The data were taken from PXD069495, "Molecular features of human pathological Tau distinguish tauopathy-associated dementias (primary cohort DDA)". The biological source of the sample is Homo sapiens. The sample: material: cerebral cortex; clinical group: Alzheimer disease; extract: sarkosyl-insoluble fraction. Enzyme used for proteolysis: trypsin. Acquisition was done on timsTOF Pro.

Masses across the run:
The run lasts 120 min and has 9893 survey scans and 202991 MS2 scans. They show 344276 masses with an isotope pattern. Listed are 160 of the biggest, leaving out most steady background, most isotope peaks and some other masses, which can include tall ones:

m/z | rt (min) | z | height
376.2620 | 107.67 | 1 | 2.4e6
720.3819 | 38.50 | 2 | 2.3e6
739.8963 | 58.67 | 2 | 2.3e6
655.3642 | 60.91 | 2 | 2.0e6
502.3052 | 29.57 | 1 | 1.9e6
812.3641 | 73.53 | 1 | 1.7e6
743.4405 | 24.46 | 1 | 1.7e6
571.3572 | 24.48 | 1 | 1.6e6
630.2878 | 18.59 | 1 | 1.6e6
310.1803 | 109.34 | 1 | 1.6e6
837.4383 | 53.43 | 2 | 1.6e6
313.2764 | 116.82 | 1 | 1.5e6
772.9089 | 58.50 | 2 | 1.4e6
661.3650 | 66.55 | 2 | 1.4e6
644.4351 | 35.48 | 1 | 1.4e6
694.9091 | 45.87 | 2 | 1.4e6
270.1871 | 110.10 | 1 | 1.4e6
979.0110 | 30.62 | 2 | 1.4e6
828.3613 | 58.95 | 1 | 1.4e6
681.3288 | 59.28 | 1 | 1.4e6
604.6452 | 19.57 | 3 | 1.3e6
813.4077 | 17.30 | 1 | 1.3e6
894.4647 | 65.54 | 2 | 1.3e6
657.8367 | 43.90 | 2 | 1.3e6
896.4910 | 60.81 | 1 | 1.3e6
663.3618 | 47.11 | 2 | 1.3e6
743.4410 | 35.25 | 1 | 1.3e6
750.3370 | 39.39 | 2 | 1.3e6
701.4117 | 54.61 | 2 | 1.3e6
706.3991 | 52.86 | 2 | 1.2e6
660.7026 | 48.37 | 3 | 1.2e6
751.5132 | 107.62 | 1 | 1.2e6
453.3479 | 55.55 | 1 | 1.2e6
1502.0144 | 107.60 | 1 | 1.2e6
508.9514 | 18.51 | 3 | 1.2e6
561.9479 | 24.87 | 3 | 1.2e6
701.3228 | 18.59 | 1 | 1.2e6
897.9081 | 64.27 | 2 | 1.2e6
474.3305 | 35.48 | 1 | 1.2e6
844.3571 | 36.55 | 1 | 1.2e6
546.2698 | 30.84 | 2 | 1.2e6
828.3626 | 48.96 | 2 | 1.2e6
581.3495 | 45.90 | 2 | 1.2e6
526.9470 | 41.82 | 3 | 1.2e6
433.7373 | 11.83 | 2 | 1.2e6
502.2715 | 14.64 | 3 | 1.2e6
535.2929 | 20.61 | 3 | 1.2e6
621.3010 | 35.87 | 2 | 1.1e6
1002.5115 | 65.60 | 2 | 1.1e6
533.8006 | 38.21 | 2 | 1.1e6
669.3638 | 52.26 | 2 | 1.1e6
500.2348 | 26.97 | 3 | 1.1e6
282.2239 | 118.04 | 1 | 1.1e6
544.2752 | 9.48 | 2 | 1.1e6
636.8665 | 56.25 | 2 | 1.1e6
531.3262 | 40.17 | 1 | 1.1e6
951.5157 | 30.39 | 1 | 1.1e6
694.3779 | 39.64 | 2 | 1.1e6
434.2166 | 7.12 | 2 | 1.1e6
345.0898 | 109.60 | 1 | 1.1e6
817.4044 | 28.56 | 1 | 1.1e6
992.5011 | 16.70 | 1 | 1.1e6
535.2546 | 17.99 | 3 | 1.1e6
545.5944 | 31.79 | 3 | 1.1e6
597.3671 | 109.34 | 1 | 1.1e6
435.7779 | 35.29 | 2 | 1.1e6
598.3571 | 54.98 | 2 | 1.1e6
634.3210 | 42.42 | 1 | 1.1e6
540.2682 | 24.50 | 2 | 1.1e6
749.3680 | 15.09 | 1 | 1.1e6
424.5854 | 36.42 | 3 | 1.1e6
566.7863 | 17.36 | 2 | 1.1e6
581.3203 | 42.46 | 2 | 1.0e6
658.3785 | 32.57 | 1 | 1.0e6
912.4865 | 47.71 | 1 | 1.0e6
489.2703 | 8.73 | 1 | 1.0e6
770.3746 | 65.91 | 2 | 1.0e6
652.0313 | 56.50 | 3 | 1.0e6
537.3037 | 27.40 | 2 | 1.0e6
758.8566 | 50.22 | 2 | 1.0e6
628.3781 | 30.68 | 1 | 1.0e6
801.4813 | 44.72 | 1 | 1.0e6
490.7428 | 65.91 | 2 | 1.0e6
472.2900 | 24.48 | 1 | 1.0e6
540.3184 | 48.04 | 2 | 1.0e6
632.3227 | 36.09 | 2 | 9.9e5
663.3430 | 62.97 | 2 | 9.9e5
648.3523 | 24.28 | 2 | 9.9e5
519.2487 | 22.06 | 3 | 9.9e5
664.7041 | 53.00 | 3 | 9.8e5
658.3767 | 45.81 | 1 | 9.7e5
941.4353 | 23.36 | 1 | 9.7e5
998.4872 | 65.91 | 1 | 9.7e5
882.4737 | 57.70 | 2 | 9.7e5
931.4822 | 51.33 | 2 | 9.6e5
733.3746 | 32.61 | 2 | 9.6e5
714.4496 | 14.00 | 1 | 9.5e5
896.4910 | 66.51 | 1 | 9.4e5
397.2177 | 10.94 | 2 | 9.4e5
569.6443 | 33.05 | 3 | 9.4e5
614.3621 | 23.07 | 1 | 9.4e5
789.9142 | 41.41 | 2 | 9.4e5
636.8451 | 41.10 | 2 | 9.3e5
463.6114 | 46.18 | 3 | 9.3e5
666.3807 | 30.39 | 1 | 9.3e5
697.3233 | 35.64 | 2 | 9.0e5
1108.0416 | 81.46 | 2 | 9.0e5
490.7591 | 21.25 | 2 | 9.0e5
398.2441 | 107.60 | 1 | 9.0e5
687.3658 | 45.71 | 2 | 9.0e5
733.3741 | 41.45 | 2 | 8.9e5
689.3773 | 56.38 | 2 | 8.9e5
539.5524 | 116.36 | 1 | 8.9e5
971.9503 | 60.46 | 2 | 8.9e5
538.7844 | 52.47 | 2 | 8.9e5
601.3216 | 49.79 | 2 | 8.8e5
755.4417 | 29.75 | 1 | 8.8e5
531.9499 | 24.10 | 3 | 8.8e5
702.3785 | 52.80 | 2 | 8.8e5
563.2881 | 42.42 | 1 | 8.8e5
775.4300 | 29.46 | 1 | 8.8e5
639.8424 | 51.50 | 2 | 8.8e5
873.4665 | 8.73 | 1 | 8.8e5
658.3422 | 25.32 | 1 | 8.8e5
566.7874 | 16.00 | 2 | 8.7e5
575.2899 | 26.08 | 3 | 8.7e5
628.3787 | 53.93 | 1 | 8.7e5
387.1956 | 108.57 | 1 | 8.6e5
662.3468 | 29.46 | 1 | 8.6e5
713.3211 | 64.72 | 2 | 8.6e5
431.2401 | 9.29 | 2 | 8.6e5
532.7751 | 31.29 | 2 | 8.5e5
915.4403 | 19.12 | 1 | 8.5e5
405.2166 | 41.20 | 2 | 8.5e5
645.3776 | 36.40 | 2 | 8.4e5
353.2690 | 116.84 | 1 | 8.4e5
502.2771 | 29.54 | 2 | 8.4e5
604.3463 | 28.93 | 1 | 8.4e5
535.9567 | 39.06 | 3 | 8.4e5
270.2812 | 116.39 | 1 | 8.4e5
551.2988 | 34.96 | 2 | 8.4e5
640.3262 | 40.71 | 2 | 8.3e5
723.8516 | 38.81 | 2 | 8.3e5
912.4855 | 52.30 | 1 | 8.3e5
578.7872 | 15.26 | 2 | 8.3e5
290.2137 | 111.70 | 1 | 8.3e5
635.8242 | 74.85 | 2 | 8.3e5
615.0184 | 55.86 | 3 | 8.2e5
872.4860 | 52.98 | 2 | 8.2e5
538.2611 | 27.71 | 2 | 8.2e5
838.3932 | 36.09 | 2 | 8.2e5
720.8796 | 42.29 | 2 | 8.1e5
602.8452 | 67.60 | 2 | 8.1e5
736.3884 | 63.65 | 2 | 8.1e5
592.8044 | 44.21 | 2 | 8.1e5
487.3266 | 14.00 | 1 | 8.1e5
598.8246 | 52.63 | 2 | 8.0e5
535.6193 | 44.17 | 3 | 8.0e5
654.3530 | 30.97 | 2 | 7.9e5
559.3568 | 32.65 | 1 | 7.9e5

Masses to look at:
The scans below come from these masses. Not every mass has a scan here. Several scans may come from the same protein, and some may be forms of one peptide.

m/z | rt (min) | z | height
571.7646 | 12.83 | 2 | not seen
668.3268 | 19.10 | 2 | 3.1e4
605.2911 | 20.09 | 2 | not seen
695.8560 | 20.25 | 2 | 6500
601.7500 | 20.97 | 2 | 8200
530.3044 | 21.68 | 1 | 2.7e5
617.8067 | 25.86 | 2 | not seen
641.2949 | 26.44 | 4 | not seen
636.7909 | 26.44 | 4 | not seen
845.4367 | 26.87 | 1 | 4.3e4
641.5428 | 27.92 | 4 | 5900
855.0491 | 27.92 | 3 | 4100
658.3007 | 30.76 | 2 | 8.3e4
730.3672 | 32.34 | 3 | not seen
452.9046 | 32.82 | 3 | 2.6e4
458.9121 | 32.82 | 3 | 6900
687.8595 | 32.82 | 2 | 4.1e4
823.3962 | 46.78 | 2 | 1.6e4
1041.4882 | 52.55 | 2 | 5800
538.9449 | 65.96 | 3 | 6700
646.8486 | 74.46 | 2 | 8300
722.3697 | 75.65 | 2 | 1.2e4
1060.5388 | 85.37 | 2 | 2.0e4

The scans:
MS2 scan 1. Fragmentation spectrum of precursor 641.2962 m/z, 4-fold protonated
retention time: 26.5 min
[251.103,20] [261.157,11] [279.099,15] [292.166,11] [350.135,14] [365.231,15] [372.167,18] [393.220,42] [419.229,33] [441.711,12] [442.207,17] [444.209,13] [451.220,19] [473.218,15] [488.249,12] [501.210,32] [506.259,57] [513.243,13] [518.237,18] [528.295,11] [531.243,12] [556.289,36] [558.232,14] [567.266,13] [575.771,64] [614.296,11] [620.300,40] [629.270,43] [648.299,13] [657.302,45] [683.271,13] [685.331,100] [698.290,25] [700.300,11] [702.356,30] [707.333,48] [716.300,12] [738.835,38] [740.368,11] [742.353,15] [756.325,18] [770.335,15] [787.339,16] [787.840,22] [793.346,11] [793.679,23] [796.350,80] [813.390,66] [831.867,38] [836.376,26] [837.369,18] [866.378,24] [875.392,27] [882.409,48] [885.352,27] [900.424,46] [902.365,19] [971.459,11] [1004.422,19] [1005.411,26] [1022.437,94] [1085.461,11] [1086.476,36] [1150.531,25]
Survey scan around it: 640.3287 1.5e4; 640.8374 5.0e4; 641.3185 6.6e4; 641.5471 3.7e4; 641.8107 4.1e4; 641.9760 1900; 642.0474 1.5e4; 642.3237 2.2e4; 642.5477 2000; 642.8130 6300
Best hit: AIAHYEQSADYYKGEESNSSANK
Estimated confidence: secure, 99%
Source protein: Beta-soluble NSF attachment protein (NAPB, Q9H115) (or a close relative)
Peak labels: 261.157 [y2] | 419.229 [y4] | 506.259 [y5] | 620.300 [y6] | 707.333 [y7] | 836.376 [y8] | 1022.437 [y10] | 1150.531 [y11] | 575.771 [y11++] | 657.302 [y12++] | 738.835 [y13++] | 796.350 [y14++] | 831.867 [y15++] | 875.392 [y16++] | 1085.461 [y19++] | 793.346 [y21+++] | 393.220 [b4] | 556.289 [b5] | 685.331 [b6] | 813.390 [b7] | 900.424 [b8] | 971.459 [b9] | 1086.476 [b10] | 488.249 [y5-H2O] | 1004.422 [y10-H2O] | 1005.411 [y10-NH3] | 567.266 [y11-NH3++] | 787.339 [y14-H2O++] | 787.840 [y14-NH3++] | 866.378 [y16-H2O++] | 882.409 [b8-H2O] | 441.711 [b8-H2O++] | 442.207 [b8-NH3++] | 698.290 [b12-NH3++] | 365.231 [a4] | 528.295 [a5] | 251.103 [DY-CO internal] | 279.099 [DY internal] | 292.166 [YK internal] | 350.135 [ADY internal] | 372.167 [AHY internal] | 444.209 [KGEE internal] | 501.210 [AHYE internal] | 558.232 [HYEQ internal] | 793.679 [y21+++ isotope]

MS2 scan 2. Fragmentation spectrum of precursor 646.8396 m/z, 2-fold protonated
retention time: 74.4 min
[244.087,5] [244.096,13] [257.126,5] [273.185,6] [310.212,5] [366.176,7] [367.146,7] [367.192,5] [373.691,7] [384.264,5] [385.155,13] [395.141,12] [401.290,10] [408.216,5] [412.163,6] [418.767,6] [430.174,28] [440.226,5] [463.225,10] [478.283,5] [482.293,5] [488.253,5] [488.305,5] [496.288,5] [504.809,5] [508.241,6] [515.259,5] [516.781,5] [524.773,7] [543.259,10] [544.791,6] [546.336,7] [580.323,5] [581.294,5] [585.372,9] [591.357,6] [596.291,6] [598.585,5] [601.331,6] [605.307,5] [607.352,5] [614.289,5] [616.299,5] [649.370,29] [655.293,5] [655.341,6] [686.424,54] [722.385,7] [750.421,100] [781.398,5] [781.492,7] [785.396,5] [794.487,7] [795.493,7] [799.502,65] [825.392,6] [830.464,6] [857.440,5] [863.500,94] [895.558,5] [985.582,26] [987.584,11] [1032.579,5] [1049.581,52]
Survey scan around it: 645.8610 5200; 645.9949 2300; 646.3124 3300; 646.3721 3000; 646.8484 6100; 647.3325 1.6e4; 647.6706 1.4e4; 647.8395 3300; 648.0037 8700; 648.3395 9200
Best hit: DQWLTTM(+15.99)LLR
Estimated confidence: secure, 99%
Source protein: Beta-soluble NSF attachment protein (NAPB, Q9H115) (or a close relative)
Peak labels: 401.290 [y3] | 649.370 [y5] | 750.421 [y6] | 863.500 [y7] | 1049.581 [y8] | 244.096 [b2] | 430.174 [b3] | 543.259 [b4] | 384.264 [y3-NH3] | 585.372 [y5-CH4SO] | 686.424 [y6-CH4SO] | 367.192 [y6-NH3++] | 799.502 [y7-CH4SO] | 985.582 [y8-CH4SO] | 516.781 [y8-NH3++] | 580.323 [y9-H2O++] | 412.163 [b3-H2O] | 463.225 [LTTM(+15.99) internal]

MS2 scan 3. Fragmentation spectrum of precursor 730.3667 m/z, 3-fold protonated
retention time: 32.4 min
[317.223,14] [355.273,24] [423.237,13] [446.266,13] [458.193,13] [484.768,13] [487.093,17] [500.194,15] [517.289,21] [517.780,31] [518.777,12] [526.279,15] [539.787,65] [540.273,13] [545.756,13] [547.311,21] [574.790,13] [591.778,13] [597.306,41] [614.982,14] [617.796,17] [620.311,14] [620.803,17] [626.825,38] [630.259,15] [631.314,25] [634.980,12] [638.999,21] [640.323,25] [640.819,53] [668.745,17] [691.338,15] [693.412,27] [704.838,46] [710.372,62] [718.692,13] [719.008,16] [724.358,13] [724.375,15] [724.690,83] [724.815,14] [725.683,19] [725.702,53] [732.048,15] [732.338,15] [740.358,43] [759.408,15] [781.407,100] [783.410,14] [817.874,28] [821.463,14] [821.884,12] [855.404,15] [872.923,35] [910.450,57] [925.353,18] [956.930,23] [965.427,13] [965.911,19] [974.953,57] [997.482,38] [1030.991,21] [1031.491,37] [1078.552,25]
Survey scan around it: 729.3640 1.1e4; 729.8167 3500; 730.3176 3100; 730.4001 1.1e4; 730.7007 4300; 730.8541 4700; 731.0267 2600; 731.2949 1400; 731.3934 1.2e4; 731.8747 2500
Best hit: KLLEAHEEQNSEAYTEAVK
Estimated confidence: secure, 99%
Source protein: Beta-soluble NSF attachment protein (NAPB, Q9H115)
Peak labels: 317.223 [y3] | 446.266 [y4] | 547.311 [y5] | 710.372 [y6] | 781.407 [y7] | 910.450 [y8] | 997.482 [y9] | 817.874 [y14++] | 1030.991 [y18++] | 355.273 [b3] | 821.463 [b7] | 1078.552 [b9] | 539.787 [b9++] | 640.323 [b11++] | 704.838 [b12++] | 740.358 [b13++] | 821.884 [b14++] | 965.427 [y17-H2O++] | 631.314 [b11-H2O++] | 724.358 [precursor-H2O+++] | 724.690 [precursor-NH3+++] | 1031.491 [y18++ isotope]

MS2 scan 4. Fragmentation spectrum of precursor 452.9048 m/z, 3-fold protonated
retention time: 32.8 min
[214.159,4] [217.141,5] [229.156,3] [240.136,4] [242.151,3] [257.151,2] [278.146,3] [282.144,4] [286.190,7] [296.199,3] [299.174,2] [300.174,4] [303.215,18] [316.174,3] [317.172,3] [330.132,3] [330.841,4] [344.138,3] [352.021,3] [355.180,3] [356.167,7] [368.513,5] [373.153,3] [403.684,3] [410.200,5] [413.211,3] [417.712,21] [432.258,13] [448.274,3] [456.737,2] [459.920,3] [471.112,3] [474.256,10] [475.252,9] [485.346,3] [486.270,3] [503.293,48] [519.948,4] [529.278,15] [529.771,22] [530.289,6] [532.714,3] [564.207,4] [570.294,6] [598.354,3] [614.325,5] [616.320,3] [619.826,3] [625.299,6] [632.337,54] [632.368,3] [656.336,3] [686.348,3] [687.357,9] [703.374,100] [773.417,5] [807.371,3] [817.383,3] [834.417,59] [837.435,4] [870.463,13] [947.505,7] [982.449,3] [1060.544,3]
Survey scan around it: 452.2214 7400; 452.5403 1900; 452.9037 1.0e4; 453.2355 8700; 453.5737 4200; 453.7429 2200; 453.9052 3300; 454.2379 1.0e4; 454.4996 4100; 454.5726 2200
Best hit: (-18.01)-EAVQLMAEAEKR
Estimated confidence: favoured, 70%
Alternative assignments: something else (outside chance, 30%)
Source protein: Beta-soluble NSF attachment protein (NAPB, Q9H115), if the peptide is right
Peak labels: 303.215 [y2] | 432.258 [y3] | 503.293 [y4] | 632.337 [y5] | 703.374 [y6] | 834.417 [y7] | 417.712 [y7++] | 947.505 [y8] | 474.256 [y8++] | 282.144 [b3] | 410.200 [b4] | 286.190 [y2-NH3] | 486.270 [y4-NH3] | 614.325 [y5-H2O] | 686.348 [y6-NH3] | 817.383 [y7-NH3] | 529.278 [y9-H2O++] | 529.771 [y9-NH3++] | 242.151 [QL internal] | 299.174 [AVQ internal] | 330.132 [EAE internal]

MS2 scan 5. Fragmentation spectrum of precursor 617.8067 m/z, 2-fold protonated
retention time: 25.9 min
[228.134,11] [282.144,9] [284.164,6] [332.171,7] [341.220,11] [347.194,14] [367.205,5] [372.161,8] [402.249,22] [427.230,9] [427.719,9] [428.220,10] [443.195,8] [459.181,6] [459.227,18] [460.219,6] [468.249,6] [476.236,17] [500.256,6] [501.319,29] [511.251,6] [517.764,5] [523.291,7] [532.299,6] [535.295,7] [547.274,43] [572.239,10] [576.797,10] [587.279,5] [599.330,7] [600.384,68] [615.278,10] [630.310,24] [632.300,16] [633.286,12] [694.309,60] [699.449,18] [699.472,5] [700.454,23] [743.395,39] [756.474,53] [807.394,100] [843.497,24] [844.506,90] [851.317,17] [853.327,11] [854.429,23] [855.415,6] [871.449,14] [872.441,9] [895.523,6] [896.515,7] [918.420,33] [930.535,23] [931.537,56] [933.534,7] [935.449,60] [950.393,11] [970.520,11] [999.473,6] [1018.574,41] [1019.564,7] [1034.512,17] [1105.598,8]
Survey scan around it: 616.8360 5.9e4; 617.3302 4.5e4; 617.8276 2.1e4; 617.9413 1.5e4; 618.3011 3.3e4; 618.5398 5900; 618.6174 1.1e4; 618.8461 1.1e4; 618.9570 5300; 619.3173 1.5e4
Best hit: EAVQLM(+15.99)AEAEK
Estimated confidence: secure, 99%
Source protein: Beta-soluble NSF attachment protein (NAPB, Q9H115)
Peak labels: 347.194 [y3] | 476.236 [y4] | 547.274 [y5] | 694.309 [y6] | 807.394 [y7] | 935.449 [y8] | 1034.512 [y9] | 517.764 [y9++] | 630.310 [y6-CH4SO] | 743.395 [y7-CH4SO] | 871.449 [y8-CH4SO] | 918.420 [y8-NH3] | 459.227 [y8-H2O++] | 970.520 [y9-CH4SO] | 282.144 [b3-H2O] | 523.291 [b5-H2O] | 341.220 [VQL internal]
Likely also present: GASSSSGVVVQVR, charge 2, m/z 616.84; its peaks: 402.249 [y3] | 501.319 [y4] | 600.384 [y5] | 633.286 [b8] | 699.449 [y6] | 756.474 [y7] | 930.535 [y9]

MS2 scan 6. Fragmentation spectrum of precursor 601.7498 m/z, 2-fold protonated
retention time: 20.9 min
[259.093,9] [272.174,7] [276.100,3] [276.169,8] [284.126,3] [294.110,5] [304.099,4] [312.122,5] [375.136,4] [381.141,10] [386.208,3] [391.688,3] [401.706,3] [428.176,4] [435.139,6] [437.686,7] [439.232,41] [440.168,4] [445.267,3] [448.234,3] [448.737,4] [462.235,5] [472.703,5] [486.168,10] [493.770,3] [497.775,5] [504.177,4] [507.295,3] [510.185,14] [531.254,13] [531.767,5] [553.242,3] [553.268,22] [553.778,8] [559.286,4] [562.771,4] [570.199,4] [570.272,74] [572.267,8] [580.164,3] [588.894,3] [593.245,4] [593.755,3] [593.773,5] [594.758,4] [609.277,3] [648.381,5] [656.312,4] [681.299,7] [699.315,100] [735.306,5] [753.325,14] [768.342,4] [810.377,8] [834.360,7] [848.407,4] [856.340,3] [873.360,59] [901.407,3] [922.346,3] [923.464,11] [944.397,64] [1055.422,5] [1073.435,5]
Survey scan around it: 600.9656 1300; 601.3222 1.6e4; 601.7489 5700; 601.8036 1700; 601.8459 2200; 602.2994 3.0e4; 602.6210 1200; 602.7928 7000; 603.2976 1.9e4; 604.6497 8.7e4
Best hit: EEAC(+71.04)EMYTR
Estimated confidence: secure, 99%
Source protein: Beta-soluble NSF attachment protein (NAPB, Q9H115)
Peak labels: 276.169 [y2] | 439.232 [y3] | 570.272 [y4] | 699.315 [y5] | 873.360 [y6] | 944.397 [y7] | 472.703 [y7++] | 1073.435 [y8] | 259.093 [b2] | 504.177 [b4] | 553.242 [y4-NH3] | 681.299 [y5-H2O] | 856.340 [y6-NH3] | 428.176 [y6-H2O++] | 1055.422 [y8-H2O] | 312.122 [b3-H2O] | 486.168 [b4-H2O] | 276.100 [C(+71.04)E-CO internal] | 304.099 [C(+71.04)E internal] | 375.136 [EAC(+71.04) internal] | 435.139 [C(+71.04)EM internal]

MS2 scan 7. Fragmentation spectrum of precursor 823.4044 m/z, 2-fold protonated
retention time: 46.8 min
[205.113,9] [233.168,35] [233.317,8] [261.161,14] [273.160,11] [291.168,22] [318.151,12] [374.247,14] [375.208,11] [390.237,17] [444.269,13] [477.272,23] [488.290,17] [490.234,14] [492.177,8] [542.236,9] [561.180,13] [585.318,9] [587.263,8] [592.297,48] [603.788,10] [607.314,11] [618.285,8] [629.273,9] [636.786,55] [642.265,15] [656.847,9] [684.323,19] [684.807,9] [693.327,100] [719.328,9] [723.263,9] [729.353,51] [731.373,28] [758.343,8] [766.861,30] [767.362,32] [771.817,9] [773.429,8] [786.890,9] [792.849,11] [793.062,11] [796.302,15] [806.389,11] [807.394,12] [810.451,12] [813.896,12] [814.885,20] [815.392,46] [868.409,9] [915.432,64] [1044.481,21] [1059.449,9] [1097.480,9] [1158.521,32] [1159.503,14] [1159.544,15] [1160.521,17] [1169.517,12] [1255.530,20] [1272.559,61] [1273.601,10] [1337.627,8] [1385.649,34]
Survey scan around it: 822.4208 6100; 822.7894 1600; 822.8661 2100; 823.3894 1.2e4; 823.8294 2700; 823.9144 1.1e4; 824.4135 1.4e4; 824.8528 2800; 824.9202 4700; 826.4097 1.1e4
Best hit: IFINNEWHDSVSGK
Estimated confidence: secure, 99%
Source protein: Aldehyde dehydrogenase 1A1 (ALDH1A1, P00352)
Peak labels: 291.168 [y3] | 390.237 [y4] | 477.272 [y5] | 592.297 [y6] | 729.353 [y7] | 915.432 [y8] | 1044.481 [y9] | 1158.521 [y10] | 1272.559 [y11] | 636.786 [y11++] | 1385.649 [y12] | 693.327 [y12++] | 766.861 [y13++] | 261.161 [b2] | 374.247 [b3] | 488.290 [b4] | 731.373 [b6] | 273.160 [y3-H2O] | 1255.530 [y11-NH3] | 684.323 [y12-H2O++] | 684.807 [y12-NH3++] | 758.343 [y13-NH3++] | 1337.627 [b11-H2O] | 233.168 [a2] | 814.885 [precursor-NH3++] | 767.362 [y13++ isotope]

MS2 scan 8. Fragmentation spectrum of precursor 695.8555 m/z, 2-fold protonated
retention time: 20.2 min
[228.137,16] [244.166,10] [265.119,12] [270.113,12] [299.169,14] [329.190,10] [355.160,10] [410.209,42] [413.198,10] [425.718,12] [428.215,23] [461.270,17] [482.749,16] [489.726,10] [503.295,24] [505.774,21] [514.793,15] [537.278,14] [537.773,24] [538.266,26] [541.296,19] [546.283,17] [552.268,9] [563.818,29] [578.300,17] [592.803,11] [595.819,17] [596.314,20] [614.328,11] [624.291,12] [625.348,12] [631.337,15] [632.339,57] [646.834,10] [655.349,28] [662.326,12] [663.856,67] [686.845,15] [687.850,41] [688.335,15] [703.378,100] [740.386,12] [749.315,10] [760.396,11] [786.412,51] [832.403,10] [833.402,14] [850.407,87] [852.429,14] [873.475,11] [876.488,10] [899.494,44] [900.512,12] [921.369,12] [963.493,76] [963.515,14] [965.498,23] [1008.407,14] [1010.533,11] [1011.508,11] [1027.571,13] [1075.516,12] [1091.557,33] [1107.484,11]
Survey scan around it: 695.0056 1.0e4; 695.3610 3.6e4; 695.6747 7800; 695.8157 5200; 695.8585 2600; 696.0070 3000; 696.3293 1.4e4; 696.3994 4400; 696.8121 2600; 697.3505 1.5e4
Compared with scan 5, this peptide measures about 156.10 Da heavier. Moved by the same mass: scan 5's y3 to 503.295 (y4 here), y4 to 632.339 (y5 here), y5 to 703.378 (y6 here), y6 to 850.407 (y7 here), y7 to 963.493 (y8 here).
Best hit: EAVQLM(+15.99)AEAEKR
Estimated confidence: secure, 99%
Source protein: Beta-soluble NSF attachment protein (NAPB, Q9H115)
Peak labels: 503.295 [y4] | 632.339 [y5] | 703.378 [y6] | 850.407 [y7] | 963.493 [y8] | 1091.557 [y9] | 546.283 [y9++] | 595.819 [y10++] | 631.337 [y11++] | 428.215 [b4] | 541.296 [b5] | 688.335 [b6] | 614.328 [y5-H2O] | 786.412 [y7-CH4SO] | 832.403 [y7-H2O] | 899.494 [y8-CH4SO] | 537.278 [y9-H2O++] | 537.773 [y9-NH3++] | 563.818 [y10-CH4SO++] | 410.209 [b4-H2O] | 663.856 [precursor-CH4SO++] | 686.845 [precursor-H2O++] | 228.137 [VQ internal]

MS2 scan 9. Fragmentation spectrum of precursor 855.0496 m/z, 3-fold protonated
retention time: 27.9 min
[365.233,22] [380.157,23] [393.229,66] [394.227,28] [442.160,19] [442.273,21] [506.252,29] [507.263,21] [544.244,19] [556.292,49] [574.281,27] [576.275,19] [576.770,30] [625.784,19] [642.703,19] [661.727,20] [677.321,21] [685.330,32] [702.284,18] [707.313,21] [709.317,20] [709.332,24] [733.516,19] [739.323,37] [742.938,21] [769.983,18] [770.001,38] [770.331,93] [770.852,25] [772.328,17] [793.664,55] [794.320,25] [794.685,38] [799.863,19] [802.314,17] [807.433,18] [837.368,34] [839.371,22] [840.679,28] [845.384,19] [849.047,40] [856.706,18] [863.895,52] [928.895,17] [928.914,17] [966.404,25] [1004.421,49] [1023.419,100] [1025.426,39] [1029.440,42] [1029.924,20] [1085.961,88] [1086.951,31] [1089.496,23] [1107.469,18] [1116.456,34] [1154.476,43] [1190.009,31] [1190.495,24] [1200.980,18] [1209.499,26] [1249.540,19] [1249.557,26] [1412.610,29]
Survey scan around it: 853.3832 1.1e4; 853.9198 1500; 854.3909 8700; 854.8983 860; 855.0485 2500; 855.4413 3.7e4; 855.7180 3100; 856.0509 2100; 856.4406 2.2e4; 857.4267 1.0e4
Compared with scan 1, this peptide measures about 0.97 Da heavier. The peaks in common include scan 1's b4, b5, b6 and y5. Shifted by that mass, divided by the ion's charge: scan 1's y10 to 1023.419, y13++ to 739.323, y19++ to 1085.961.
Best hit: AIAHYEQSADYYKGEESN(+0.98)SSANK
Estimated confidence: probable, 90%
Source protein: Beta-soluble NSF attachment protein (NAPB, Q9H115) (or a close relative)
Peak labels: 506.252 [y5] | 837.368 [y8] | 966.404 [y9] | 1023.419 [y10] | 739.323 [y13++] | 1004.421 [y18++] | 1085.961 [y19++] | 1154.476 [y20++] | 1190.009 [y21++] | 393.229 [b4] | 556.292 [b5] | 685.330 [b6] | 1249.540 [b11] | 1412.610 [b12] | 770.852 [b13++] | 863.895 [b15++] | 1029.440 [b18++] | 1116.456 [b20++] | 1107.469 [b20-H2O++] | 849.047 [precursor-H2O+++] | 442.160 [DYY internal]

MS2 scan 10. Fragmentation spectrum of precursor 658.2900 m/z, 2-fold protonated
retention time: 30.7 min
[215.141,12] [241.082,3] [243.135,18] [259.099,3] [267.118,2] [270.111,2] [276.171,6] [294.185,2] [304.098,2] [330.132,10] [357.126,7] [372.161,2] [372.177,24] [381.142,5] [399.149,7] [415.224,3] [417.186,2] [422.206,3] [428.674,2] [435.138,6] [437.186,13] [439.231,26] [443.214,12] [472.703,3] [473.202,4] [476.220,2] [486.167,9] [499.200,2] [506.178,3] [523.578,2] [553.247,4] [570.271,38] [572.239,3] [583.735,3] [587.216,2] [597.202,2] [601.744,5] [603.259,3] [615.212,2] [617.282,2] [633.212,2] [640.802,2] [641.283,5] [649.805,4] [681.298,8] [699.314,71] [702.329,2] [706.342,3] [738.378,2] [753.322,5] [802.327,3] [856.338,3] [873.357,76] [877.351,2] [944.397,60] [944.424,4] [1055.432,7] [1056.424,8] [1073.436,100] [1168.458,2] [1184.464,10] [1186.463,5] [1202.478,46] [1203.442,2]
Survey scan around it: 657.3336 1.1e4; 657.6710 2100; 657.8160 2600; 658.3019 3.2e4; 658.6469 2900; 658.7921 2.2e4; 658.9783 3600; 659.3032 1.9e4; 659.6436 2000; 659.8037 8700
Relative to scan 6, this peptide measures about 113.08 Da heavier. Recurring here: that scan's y2, y3, y4, y5, y6, y7, y7++ and y8. Moved by the same mass: that scan's b2 to 372.177 (b3 here).
Best hit: IEEAC(+71.04)EMYTR
Estimated confidence: secure, 99%
Source protein: Beta-soluble NSF attachment protein (NAPB, Q9H115)
Peak labels: 276.171 [y2] | 439.231 [y3] | 570.271 [y4] | 699.314 [y5] | 873.357 [y6] | 437.186 [y6++] | 944.397 [y7] | 472.703 [y7++] | 1073.436 [y8] | 1202.478 [y9] | 601.744 [y9++] | 243.135 [b2] | 372.177 [b3] | 443.214 [b4] | 877.351 [b7] | 422.206 [y3-NH3] | 553.247 [y4-NH3] | 681.298 [y5-H2O] | 856.338 [y6-NH3] | 428.674 [y6-NH3++] | 1055.432 [y8-H2O] | 1056.424 [y8-NH3] | 1184.464 [y9-H2O] | 215.141 [a2] | 304.098 [C(+71.04)E internal] | 330.132 [EEA internal] | 435.138 [C(+71.04)EM internal] | 506.178 [AC(+71.04)EM internal]

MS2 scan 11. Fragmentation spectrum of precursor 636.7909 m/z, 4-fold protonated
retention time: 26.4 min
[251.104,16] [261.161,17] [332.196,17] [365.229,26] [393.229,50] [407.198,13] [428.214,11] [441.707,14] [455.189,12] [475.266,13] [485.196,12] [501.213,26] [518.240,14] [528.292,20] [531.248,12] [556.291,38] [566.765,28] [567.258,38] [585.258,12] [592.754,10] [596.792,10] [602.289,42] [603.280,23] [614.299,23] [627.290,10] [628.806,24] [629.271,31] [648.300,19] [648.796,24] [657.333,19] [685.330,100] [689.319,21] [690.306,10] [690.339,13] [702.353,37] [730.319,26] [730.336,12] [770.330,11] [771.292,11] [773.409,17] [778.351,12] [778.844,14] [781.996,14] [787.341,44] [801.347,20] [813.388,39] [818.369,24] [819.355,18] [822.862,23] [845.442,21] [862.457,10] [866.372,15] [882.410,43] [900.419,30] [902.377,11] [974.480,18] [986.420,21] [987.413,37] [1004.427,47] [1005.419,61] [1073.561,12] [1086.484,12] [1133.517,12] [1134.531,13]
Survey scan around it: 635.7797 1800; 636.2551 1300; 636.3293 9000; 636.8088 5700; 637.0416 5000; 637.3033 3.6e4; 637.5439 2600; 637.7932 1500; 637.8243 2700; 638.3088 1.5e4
Best hit: AIAHYEQSADYYKGEESNS(-18.01)SANK
Estimated confidence: uncertain, 40%
Alternative assignments: AIAHYEQSADYYKGEESNSS(-18.01)ANK (uncertain, 40%); something else (outside chance, 20%)
Source protein: Beta-soluble NSF attachment protein (NAPB, Q9H115) (or a close relative)
Peak labels for the leading candidate: 332.196 [y3] | 602.289 [y6] | 689.319 [y7] | 818.369 [y8] | 1004.427 [y10] | 566.765 [y11++] | 648.300 [y12++] | 787.341 [y14++] | 822.862 [y15++] | 866.372 [y16++] | 393.229 [b4] | 556.291 [b5] | 685.330 [b6] | 813.388 [b7] | 407.198 [b7++] | 900.419 [b8] | 1086.484 [b10] | 585.258 [y6-NH3] | 986.420 [y10-H2O] | 882.410 [b8-H2O] | 441.707 [b8-H2O++] | 365.229 [a4] | 528.292 [a5] | 657.333 [a6] | 648.796 [y12++ isotope]

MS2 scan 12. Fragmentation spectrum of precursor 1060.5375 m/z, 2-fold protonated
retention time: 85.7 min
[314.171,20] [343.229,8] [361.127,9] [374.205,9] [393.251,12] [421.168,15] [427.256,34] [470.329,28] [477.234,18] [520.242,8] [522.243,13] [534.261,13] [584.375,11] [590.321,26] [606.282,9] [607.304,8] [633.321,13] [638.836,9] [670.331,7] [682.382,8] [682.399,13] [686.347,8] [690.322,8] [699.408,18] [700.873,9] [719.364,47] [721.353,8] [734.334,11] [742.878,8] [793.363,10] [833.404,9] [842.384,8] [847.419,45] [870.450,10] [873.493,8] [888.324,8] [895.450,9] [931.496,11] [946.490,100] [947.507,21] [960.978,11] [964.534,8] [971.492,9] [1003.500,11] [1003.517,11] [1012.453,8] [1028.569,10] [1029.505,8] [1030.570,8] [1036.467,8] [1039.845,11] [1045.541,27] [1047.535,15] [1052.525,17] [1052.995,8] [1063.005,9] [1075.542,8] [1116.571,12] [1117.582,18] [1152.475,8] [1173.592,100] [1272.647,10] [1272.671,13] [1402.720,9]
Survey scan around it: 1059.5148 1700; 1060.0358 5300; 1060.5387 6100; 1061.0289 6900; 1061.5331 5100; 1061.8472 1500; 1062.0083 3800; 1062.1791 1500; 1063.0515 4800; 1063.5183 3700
Best hit: AIEIYEQVGANTMDNPLLK with an M+1 precursor
Estimated confidence: probable, 90%
Source protein: Beta-soluble NSF attachment protein (NAPB, Q9H115)
Peak labels: 470.329 [y4] | 584.375 [y5] | 699.408 [y6] | 931.496 [y8] | 1045.541 [y9] | 1116.571 [y10] | 1173.592 [y11] | 1272.671 [y12] | 700.873 [y13++] | 314.171 [b3] | 427.256 [b4] | 590.321 [b5] | 719.364 [b6] | 847.419 [b7] | 946.490 [b8] | 1003.517 [b9] | 682.382 [y6-NH3] | 520.242 [YEQV internal] | 534.261 [IYEQ internal] | 1117.582 [y10 isotope]

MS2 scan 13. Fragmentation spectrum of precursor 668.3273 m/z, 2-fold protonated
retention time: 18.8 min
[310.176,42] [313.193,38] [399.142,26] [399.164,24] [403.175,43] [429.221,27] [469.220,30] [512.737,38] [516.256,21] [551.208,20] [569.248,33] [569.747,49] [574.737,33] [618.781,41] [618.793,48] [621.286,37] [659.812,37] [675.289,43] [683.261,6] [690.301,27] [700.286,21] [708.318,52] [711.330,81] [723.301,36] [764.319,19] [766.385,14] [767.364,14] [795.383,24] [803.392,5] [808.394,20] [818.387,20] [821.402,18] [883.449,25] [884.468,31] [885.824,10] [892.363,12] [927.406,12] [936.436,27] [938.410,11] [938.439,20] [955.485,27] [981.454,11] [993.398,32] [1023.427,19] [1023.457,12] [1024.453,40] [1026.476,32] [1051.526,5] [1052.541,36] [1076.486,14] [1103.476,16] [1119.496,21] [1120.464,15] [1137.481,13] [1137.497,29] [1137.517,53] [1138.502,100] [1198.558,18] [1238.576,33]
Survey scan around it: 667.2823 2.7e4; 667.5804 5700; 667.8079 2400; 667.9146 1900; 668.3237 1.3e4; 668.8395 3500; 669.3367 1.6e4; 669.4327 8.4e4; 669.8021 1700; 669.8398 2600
Best hit: VVNSDISC(+71.04)HYK
Estimated confidence: secure, 99%
Source protein: Peptidyl-glycine alpha-amidating monooxygenase (PAM, P19021)
Peak labels: 310.176 [y2] | 621.286 [y4] | 708.318 [y5] | 821.402 [y6] | 936.436 [y7] | 1023.457 [y8] | 1137.497 [y9] | 569.248 [y9++] | 618.793 [y10++] | 313.193 [b3] | 1026.476 [b9] | 690.301 [y5-H2O] | 803.392 [y6-H2O] | 1119.496 [y9-H2O] | 1120.464 [y9-NH3] | 659.812 [precursor-NH3++]

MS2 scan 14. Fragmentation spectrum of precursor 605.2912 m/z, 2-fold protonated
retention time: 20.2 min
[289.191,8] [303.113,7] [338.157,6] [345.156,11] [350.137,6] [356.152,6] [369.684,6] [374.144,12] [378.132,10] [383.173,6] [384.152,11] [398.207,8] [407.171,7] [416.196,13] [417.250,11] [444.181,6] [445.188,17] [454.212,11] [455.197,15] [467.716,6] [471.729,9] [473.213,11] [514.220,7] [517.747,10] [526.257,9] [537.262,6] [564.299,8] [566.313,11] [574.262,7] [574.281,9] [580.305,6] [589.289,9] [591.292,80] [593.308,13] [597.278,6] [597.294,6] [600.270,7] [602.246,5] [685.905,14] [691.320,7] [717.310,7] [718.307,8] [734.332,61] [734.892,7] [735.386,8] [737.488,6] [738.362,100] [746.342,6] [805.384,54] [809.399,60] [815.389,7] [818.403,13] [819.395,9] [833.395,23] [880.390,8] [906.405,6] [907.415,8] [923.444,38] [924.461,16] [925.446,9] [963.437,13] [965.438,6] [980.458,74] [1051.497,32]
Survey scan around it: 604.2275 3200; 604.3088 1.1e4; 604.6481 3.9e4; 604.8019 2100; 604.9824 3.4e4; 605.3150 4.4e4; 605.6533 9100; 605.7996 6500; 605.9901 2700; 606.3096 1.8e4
Best hit: SAAGNAFC(+71.04)QAAK
Estimated confidence: secure, 99%
Source protein: Beta-soluble NSF attachment protein (NAPB, Q9H115)
Peak labels: 289.191 [y3] | 417.250 [y4] | 591.292 [y5] | 738.362 [y6] | 369.684 [y6++] | 809.399 [y7] | 923.444 [y8] | 980.458 [y9] | 1051.497 [y10] | 526.257 [y10++] | 574.262 [y5-NH3] | 906.405 [y8-NH3] | 963.437 [y9-NH3] | 517.747 [y10-NH3++] | 383.173 [b5-H2O] | 384.152 [b5-NH3] | 454.212 [b6-H2O] | 455.197 [b6-NH3] | 602.246 [b7-NH3] | 303.113 [C(+71.04)Q internal] | 445.188 [C(+71.04)QAA internal]

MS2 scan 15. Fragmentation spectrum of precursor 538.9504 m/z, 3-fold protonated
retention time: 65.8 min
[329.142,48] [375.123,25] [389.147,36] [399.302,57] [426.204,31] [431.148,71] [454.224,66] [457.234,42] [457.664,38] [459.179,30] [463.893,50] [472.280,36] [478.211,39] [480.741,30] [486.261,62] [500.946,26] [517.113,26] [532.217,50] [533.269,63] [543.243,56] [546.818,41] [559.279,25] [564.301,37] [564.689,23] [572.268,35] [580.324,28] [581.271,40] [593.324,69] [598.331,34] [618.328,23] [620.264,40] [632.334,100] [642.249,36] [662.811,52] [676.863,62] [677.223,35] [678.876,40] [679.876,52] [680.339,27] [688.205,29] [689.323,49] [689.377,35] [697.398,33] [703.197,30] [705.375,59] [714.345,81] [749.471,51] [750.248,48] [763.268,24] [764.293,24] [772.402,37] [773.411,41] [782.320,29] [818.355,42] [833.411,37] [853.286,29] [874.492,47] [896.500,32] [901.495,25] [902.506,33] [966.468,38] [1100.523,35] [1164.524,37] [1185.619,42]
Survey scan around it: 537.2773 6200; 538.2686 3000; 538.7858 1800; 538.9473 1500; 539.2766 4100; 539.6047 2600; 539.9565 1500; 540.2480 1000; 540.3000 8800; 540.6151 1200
Best hit: AALC(+71.04)HFIVDELNAK
Estimated confidence: probable, 90%
Source protein: Beta-soluble NSF attachment protein (NAPB, Q9H115)
Peak labels: 901.495 [y8] | 1185.619 [y10] | 593.324 [y10++] | 680.339 [y11++] | 772.402 [y13++] | 714.345 [b6] | 533.269 [precursor-NH3+++]

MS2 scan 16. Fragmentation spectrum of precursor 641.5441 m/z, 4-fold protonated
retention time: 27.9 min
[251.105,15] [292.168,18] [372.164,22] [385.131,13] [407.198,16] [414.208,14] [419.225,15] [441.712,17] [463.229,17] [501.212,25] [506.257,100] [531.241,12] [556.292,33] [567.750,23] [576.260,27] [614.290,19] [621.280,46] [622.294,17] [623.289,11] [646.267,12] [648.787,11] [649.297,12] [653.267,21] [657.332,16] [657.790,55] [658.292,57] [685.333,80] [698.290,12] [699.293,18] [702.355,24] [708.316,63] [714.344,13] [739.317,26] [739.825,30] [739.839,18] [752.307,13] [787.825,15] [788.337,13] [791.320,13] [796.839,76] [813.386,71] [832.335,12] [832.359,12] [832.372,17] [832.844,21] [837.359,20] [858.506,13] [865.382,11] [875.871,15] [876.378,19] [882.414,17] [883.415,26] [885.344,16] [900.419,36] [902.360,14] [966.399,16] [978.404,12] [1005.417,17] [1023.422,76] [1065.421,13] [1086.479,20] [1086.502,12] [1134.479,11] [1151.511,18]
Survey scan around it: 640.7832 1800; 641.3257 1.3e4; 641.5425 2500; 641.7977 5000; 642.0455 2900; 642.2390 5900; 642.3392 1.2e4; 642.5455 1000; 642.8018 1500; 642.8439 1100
The same neutral mass as scan 9, in a different charge state and at about the same time. Recurring here: that scan's b5, b6, y5, y8, y9, y10 and y13++.
Best hit: AIAHYEQSADYYKGEESN(+0.98)SSANK
Estimated confidence: secure, 98%
Source protein: Beta-soluble NSF attachment protein (NAPB, Q9H115) (or a close relative)
Peak labels: 419.225 [y4] | 506.257 [y5] | 621.280 [y6] | 708.316 [y7] | 837.359 [y8] | 966.399 [y9] | 1023.422 [y10] | 1151.511 [y11] | 576.260 [y11++] | 657.790 [y12++] | 739.317 [y13++] | 796.839 [y14++] | 832.359 [y15++] | 875.871 [y16++] | 556.292 [b5] | 685.333 [b6] | 813.386 [b7] | 407.198 [b7++] | 900.419 [b8] | 1086.479 [b10] | 1005.417 [y10-H2O] | 1134.479 [y11-NH3] | 567.750 [y11-NH3++] | 648.787 [y12-H2O++] | 787.825 [y14-H2O++] | 788.337 [y14-NH3++] | 882.414 [b8-H2O] | 441.712 [b8-H2O++] | 698.290 [b12-NH3++] | 657.332 [a6] | 372.164 [AHY internal] | 501.212 [AHYE internal] | 658.292 [y12++ isotope] | 739.825 [y13++ isotope] | 876.378 [y16++ isotope]

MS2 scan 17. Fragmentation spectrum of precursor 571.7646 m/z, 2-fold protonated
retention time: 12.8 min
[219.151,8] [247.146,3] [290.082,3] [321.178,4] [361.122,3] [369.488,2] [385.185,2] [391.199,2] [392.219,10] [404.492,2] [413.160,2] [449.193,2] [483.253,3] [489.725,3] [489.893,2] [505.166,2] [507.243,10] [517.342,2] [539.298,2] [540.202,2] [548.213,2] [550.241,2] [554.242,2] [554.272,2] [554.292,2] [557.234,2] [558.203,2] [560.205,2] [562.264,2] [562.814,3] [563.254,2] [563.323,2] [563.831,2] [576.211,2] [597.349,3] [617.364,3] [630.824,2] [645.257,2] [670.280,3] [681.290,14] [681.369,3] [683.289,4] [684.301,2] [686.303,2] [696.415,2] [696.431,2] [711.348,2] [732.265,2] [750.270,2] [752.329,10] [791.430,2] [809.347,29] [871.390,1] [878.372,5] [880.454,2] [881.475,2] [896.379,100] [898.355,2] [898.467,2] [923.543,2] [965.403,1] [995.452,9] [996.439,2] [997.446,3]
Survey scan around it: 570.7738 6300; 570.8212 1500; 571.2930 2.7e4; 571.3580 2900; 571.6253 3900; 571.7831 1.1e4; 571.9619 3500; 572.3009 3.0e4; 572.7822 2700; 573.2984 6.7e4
Best hit: FVSGAC(+71.04)DASSK
Estimated confidence: secure, 99%
Source protein: Guanine nucleotide-binding protein subunit beta-4 (GNB4, Q9HAV0)
Peak labels: 321.178 [y3] | 392.219 [y4] | 507.243 [y5] | 681.290 [y6] | 752.329 [y7] | 809.347 [y8] | 896.379 [y9] | 995.452 [y10] | 247.146 [b2] | 391.199 [b4] | 878.372 [y9-H2O] | 219.151 [a2] | 563.254 [precursor-NH3++] | 290.082 [C(+71.04)D internal] | 361.122 [AC(+71.04)D internal]

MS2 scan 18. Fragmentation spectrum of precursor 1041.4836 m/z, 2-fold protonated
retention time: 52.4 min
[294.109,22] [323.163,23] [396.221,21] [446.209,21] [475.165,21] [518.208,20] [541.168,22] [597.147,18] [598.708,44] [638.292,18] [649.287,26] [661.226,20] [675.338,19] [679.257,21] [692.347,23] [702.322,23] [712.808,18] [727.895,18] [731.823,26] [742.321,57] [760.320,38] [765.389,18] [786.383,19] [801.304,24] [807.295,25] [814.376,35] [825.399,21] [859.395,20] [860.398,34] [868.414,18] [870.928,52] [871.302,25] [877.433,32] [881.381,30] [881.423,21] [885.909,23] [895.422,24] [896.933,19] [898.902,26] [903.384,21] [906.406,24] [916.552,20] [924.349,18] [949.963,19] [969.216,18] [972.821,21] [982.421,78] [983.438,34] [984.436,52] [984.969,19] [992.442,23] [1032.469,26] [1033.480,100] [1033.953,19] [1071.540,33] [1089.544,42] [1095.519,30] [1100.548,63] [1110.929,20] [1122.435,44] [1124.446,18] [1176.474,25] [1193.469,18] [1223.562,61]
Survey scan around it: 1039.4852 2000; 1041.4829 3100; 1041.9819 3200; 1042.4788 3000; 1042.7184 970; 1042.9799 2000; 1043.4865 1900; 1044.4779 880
Best hit: AC(+71.04)NDATLVQITSNM(+15.99)DSVGR
Estimated confidence: probable, 90%
Source protein: Guanine nucleotide-binding protein subunit beta-4 (GNB4, Q9HAV0)
Peak labels: 881.381 [y8] | 982.421 [y9] | 1095.519 [y10] | 1223.562 [y11] | 475.165 [b4] | 760.320 [b7] | 859.395 [b8] | 1100.548 [b10] | 742.321 [b7-H2O] | 1032.469 [precursor-H2O++]

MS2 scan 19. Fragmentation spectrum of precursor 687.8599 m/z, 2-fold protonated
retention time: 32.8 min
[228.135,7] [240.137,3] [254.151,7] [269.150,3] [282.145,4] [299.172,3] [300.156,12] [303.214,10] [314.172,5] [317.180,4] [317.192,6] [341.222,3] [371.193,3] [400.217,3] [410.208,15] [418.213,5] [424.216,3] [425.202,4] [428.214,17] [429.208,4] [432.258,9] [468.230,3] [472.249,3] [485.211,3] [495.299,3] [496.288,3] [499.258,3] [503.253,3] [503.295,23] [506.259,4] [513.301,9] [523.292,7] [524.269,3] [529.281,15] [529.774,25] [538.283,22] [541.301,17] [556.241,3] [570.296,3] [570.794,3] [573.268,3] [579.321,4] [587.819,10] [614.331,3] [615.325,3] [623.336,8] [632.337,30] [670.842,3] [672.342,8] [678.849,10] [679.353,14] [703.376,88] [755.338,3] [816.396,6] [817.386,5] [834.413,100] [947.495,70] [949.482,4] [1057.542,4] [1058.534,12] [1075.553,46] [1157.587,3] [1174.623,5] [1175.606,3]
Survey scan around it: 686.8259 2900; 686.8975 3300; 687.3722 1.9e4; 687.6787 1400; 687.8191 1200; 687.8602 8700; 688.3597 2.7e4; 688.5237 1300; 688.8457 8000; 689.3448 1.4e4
Relative to scan 8, this peptide measures about 15.99 Da lighter. The peaks in common include that scan's b4, b5, y4, y5 and y6. Shifted by that mass, divided by the ion's charge: that scan's b6 to 672.342, y7 to 834.413, y8 to 947.495, y9 to 1075.553, y9++ to 538.283.
Best hit: EAVQLMAEAEKR
Estimated confidence: secure, 99%
Source protein: Beta-soluble NSF attachment protein (NAPB, Q9H115)
Peak labels: 303.214 [y2] | 432.258 [y3] | 503.295 [y4] | 632.337 [y5] | 703.376 [y6] | 834.413 [y7] | 947.495 [y8] | 1075.553 [y9] | 538.283 [y9++] | 1174.623 [y10] | 587.819 [y10++] | 623.336 [y11++] | 300.156 [b3] | 428.214 [b4] | 541.301 [b5] | 672.342 [b6] | 614.331 [y5-H2O] | 816.396 [y7-H2O] | 817.386 [y7-NH3] | 1057.542 [y9-H2O] | 1058.534 [y9-NH3] | 529.281 [y9-H2O++] | 529.774 [y9-NH3++] | 1157.587 [y10-NH3] | 282.145 [b3-H2O] | 410.208 [b4-H2O] | 523.292 [b5-H2O] | 524.269 [b5-NH3] | 400.217 [a4] | 513.301 [a5] | 678.849 [precursor-H2O++] | 679.353 [precursor-NH3++] | 228.135 [VQ internal] | 299.172 [AVQ internal]

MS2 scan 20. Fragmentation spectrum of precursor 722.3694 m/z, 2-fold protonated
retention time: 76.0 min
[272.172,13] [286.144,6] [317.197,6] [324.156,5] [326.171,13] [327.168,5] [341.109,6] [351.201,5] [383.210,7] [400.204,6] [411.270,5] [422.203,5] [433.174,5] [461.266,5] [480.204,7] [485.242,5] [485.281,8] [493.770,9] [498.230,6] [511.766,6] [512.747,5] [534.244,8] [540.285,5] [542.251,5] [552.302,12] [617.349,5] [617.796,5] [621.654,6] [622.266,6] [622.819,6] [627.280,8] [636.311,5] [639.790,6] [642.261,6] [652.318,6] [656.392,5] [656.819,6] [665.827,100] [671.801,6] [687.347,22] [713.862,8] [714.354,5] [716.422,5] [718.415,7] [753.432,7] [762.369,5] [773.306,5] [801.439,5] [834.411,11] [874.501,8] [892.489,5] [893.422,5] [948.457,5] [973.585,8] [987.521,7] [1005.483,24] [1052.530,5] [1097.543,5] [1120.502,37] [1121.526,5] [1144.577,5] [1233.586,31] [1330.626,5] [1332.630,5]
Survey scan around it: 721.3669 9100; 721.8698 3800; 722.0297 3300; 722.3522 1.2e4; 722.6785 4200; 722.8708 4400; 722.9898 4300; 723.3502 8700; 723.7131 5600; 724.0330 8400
Best hit: IPIDGNFFTYTR
Estimated confidence: secure, 99%
Source protein: Aldehyde dehydrogenase 1A1 (ALDH1A1, P00352)
Peak labels: 540.285 [y4] | 687.347 [y5] | 834.411 [y6] | 948.457 [y7] | 1005.483 [y8] | 1120.502 [y9] | 1233.586 [y10] | 1330.626 [y11] | 665.827 [y11++] | 422.203 [y3-NH3] | 656.819 [y11-H2O++] | 713.862 [precursor-NH3++] | 326.171 [PID internal]

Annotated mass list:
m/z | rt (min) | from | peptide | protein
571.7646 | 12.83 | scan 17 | FVSGAC(+71.04)DASSK | GNB4
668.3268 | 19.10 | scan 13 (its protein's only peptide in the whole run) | VVNSDISC(+71.04)HYK | PAM (rests on one peptide)
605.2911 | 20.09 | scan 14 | SAAGNAFC(+71.04)QAAK | NAPB
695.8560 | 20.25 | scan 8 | EAVQLM(+15.99)AEAEKR | NAPB
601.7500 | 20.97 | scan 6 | EEAC(+71.04)EMYTR | NAPB
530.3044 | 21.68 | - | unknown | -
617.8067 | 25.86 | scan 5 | EAVQLM(+15.99)AEAEK | NAPB
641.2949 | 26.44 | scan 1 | AIAHYEQSADYYKGEESNSSANK | NAPB (or a close relative)
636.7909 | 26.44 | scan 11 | AIAHYEQSADYYKGEESNS(-18.01)SANK (site uncertain) | NAPB (or a close relative)
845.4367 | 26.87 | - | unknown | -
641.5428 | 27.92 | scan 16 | AIAHYEQSADYYKGEESN(+0.98)SSANK | NAPB (or a close relative)
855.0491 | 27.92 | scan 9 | AIAHYEQSADYYKGEESN(+0.98)SSANK | NAPB (or a close relative)
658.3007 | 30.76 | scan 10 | IEEAC(+71.04)EMYTR | NAPB
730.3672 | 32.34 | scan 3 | KLLEAHEEQNSEAYTEAVK | NAPB
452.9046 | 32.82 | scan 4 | (-18.01)-EAVQLMAEAEKR (uncertain) | NAPB, if the peptide is right
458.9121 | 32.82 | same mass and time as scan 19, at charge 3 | EAVQLMAEAEKR | NAPB
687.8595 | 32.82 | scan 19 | EAVQLMAEAEKR | NAPB
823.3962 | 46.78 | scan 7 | IFINNEWHDSVSGK | ALDH1A1
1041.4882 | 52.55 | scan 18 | AC(+71.04)NDATLVQITSNM(+15.99)DSVGR | GNB4
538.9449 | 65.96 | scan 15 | AALC(+71.04)HFIVDELNAK | NAPB
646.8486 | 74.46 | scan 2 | DQWLTTM(+15.99)LLR | NAPB (or a close relative)
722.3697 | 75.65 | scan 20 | IPIDGNFFTYTR | ALDH1A1
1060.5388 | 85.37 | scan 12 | AIEIYEQVGANTMDNPLLK with an M+1 precursor | NAPB

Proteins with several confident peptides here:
- Scans 1, 2, 3, 5, 6, 8, 9, 10, 11, 12, 14, 15, 16 and 19: 10 peptides of Beta-soluble NSF attachment protein (NAPB, Q9H115). These scans cover residues 9-20, 38-47, 59-70, 141-163, 181-199, 209-222, 246-264 and 273-282 of its 298 residues. 2 of the peptides could also come from a close relative. Scan 4 may belong here too.
- Scans 7 and 20: 2 peptides of Aldehyde dehydrogenase 1A1 (ALDH1A1, P00352). These scans cover residues 23-36 and 145-156 of its 501 residues.
- Scans 17 and 18: 2 peptides of Guanine nucleotide-binding protein subunit beta-4 (GNB4, Q9HAV0). These scans cover residues 24-42 and 199-209 of its 340 residues.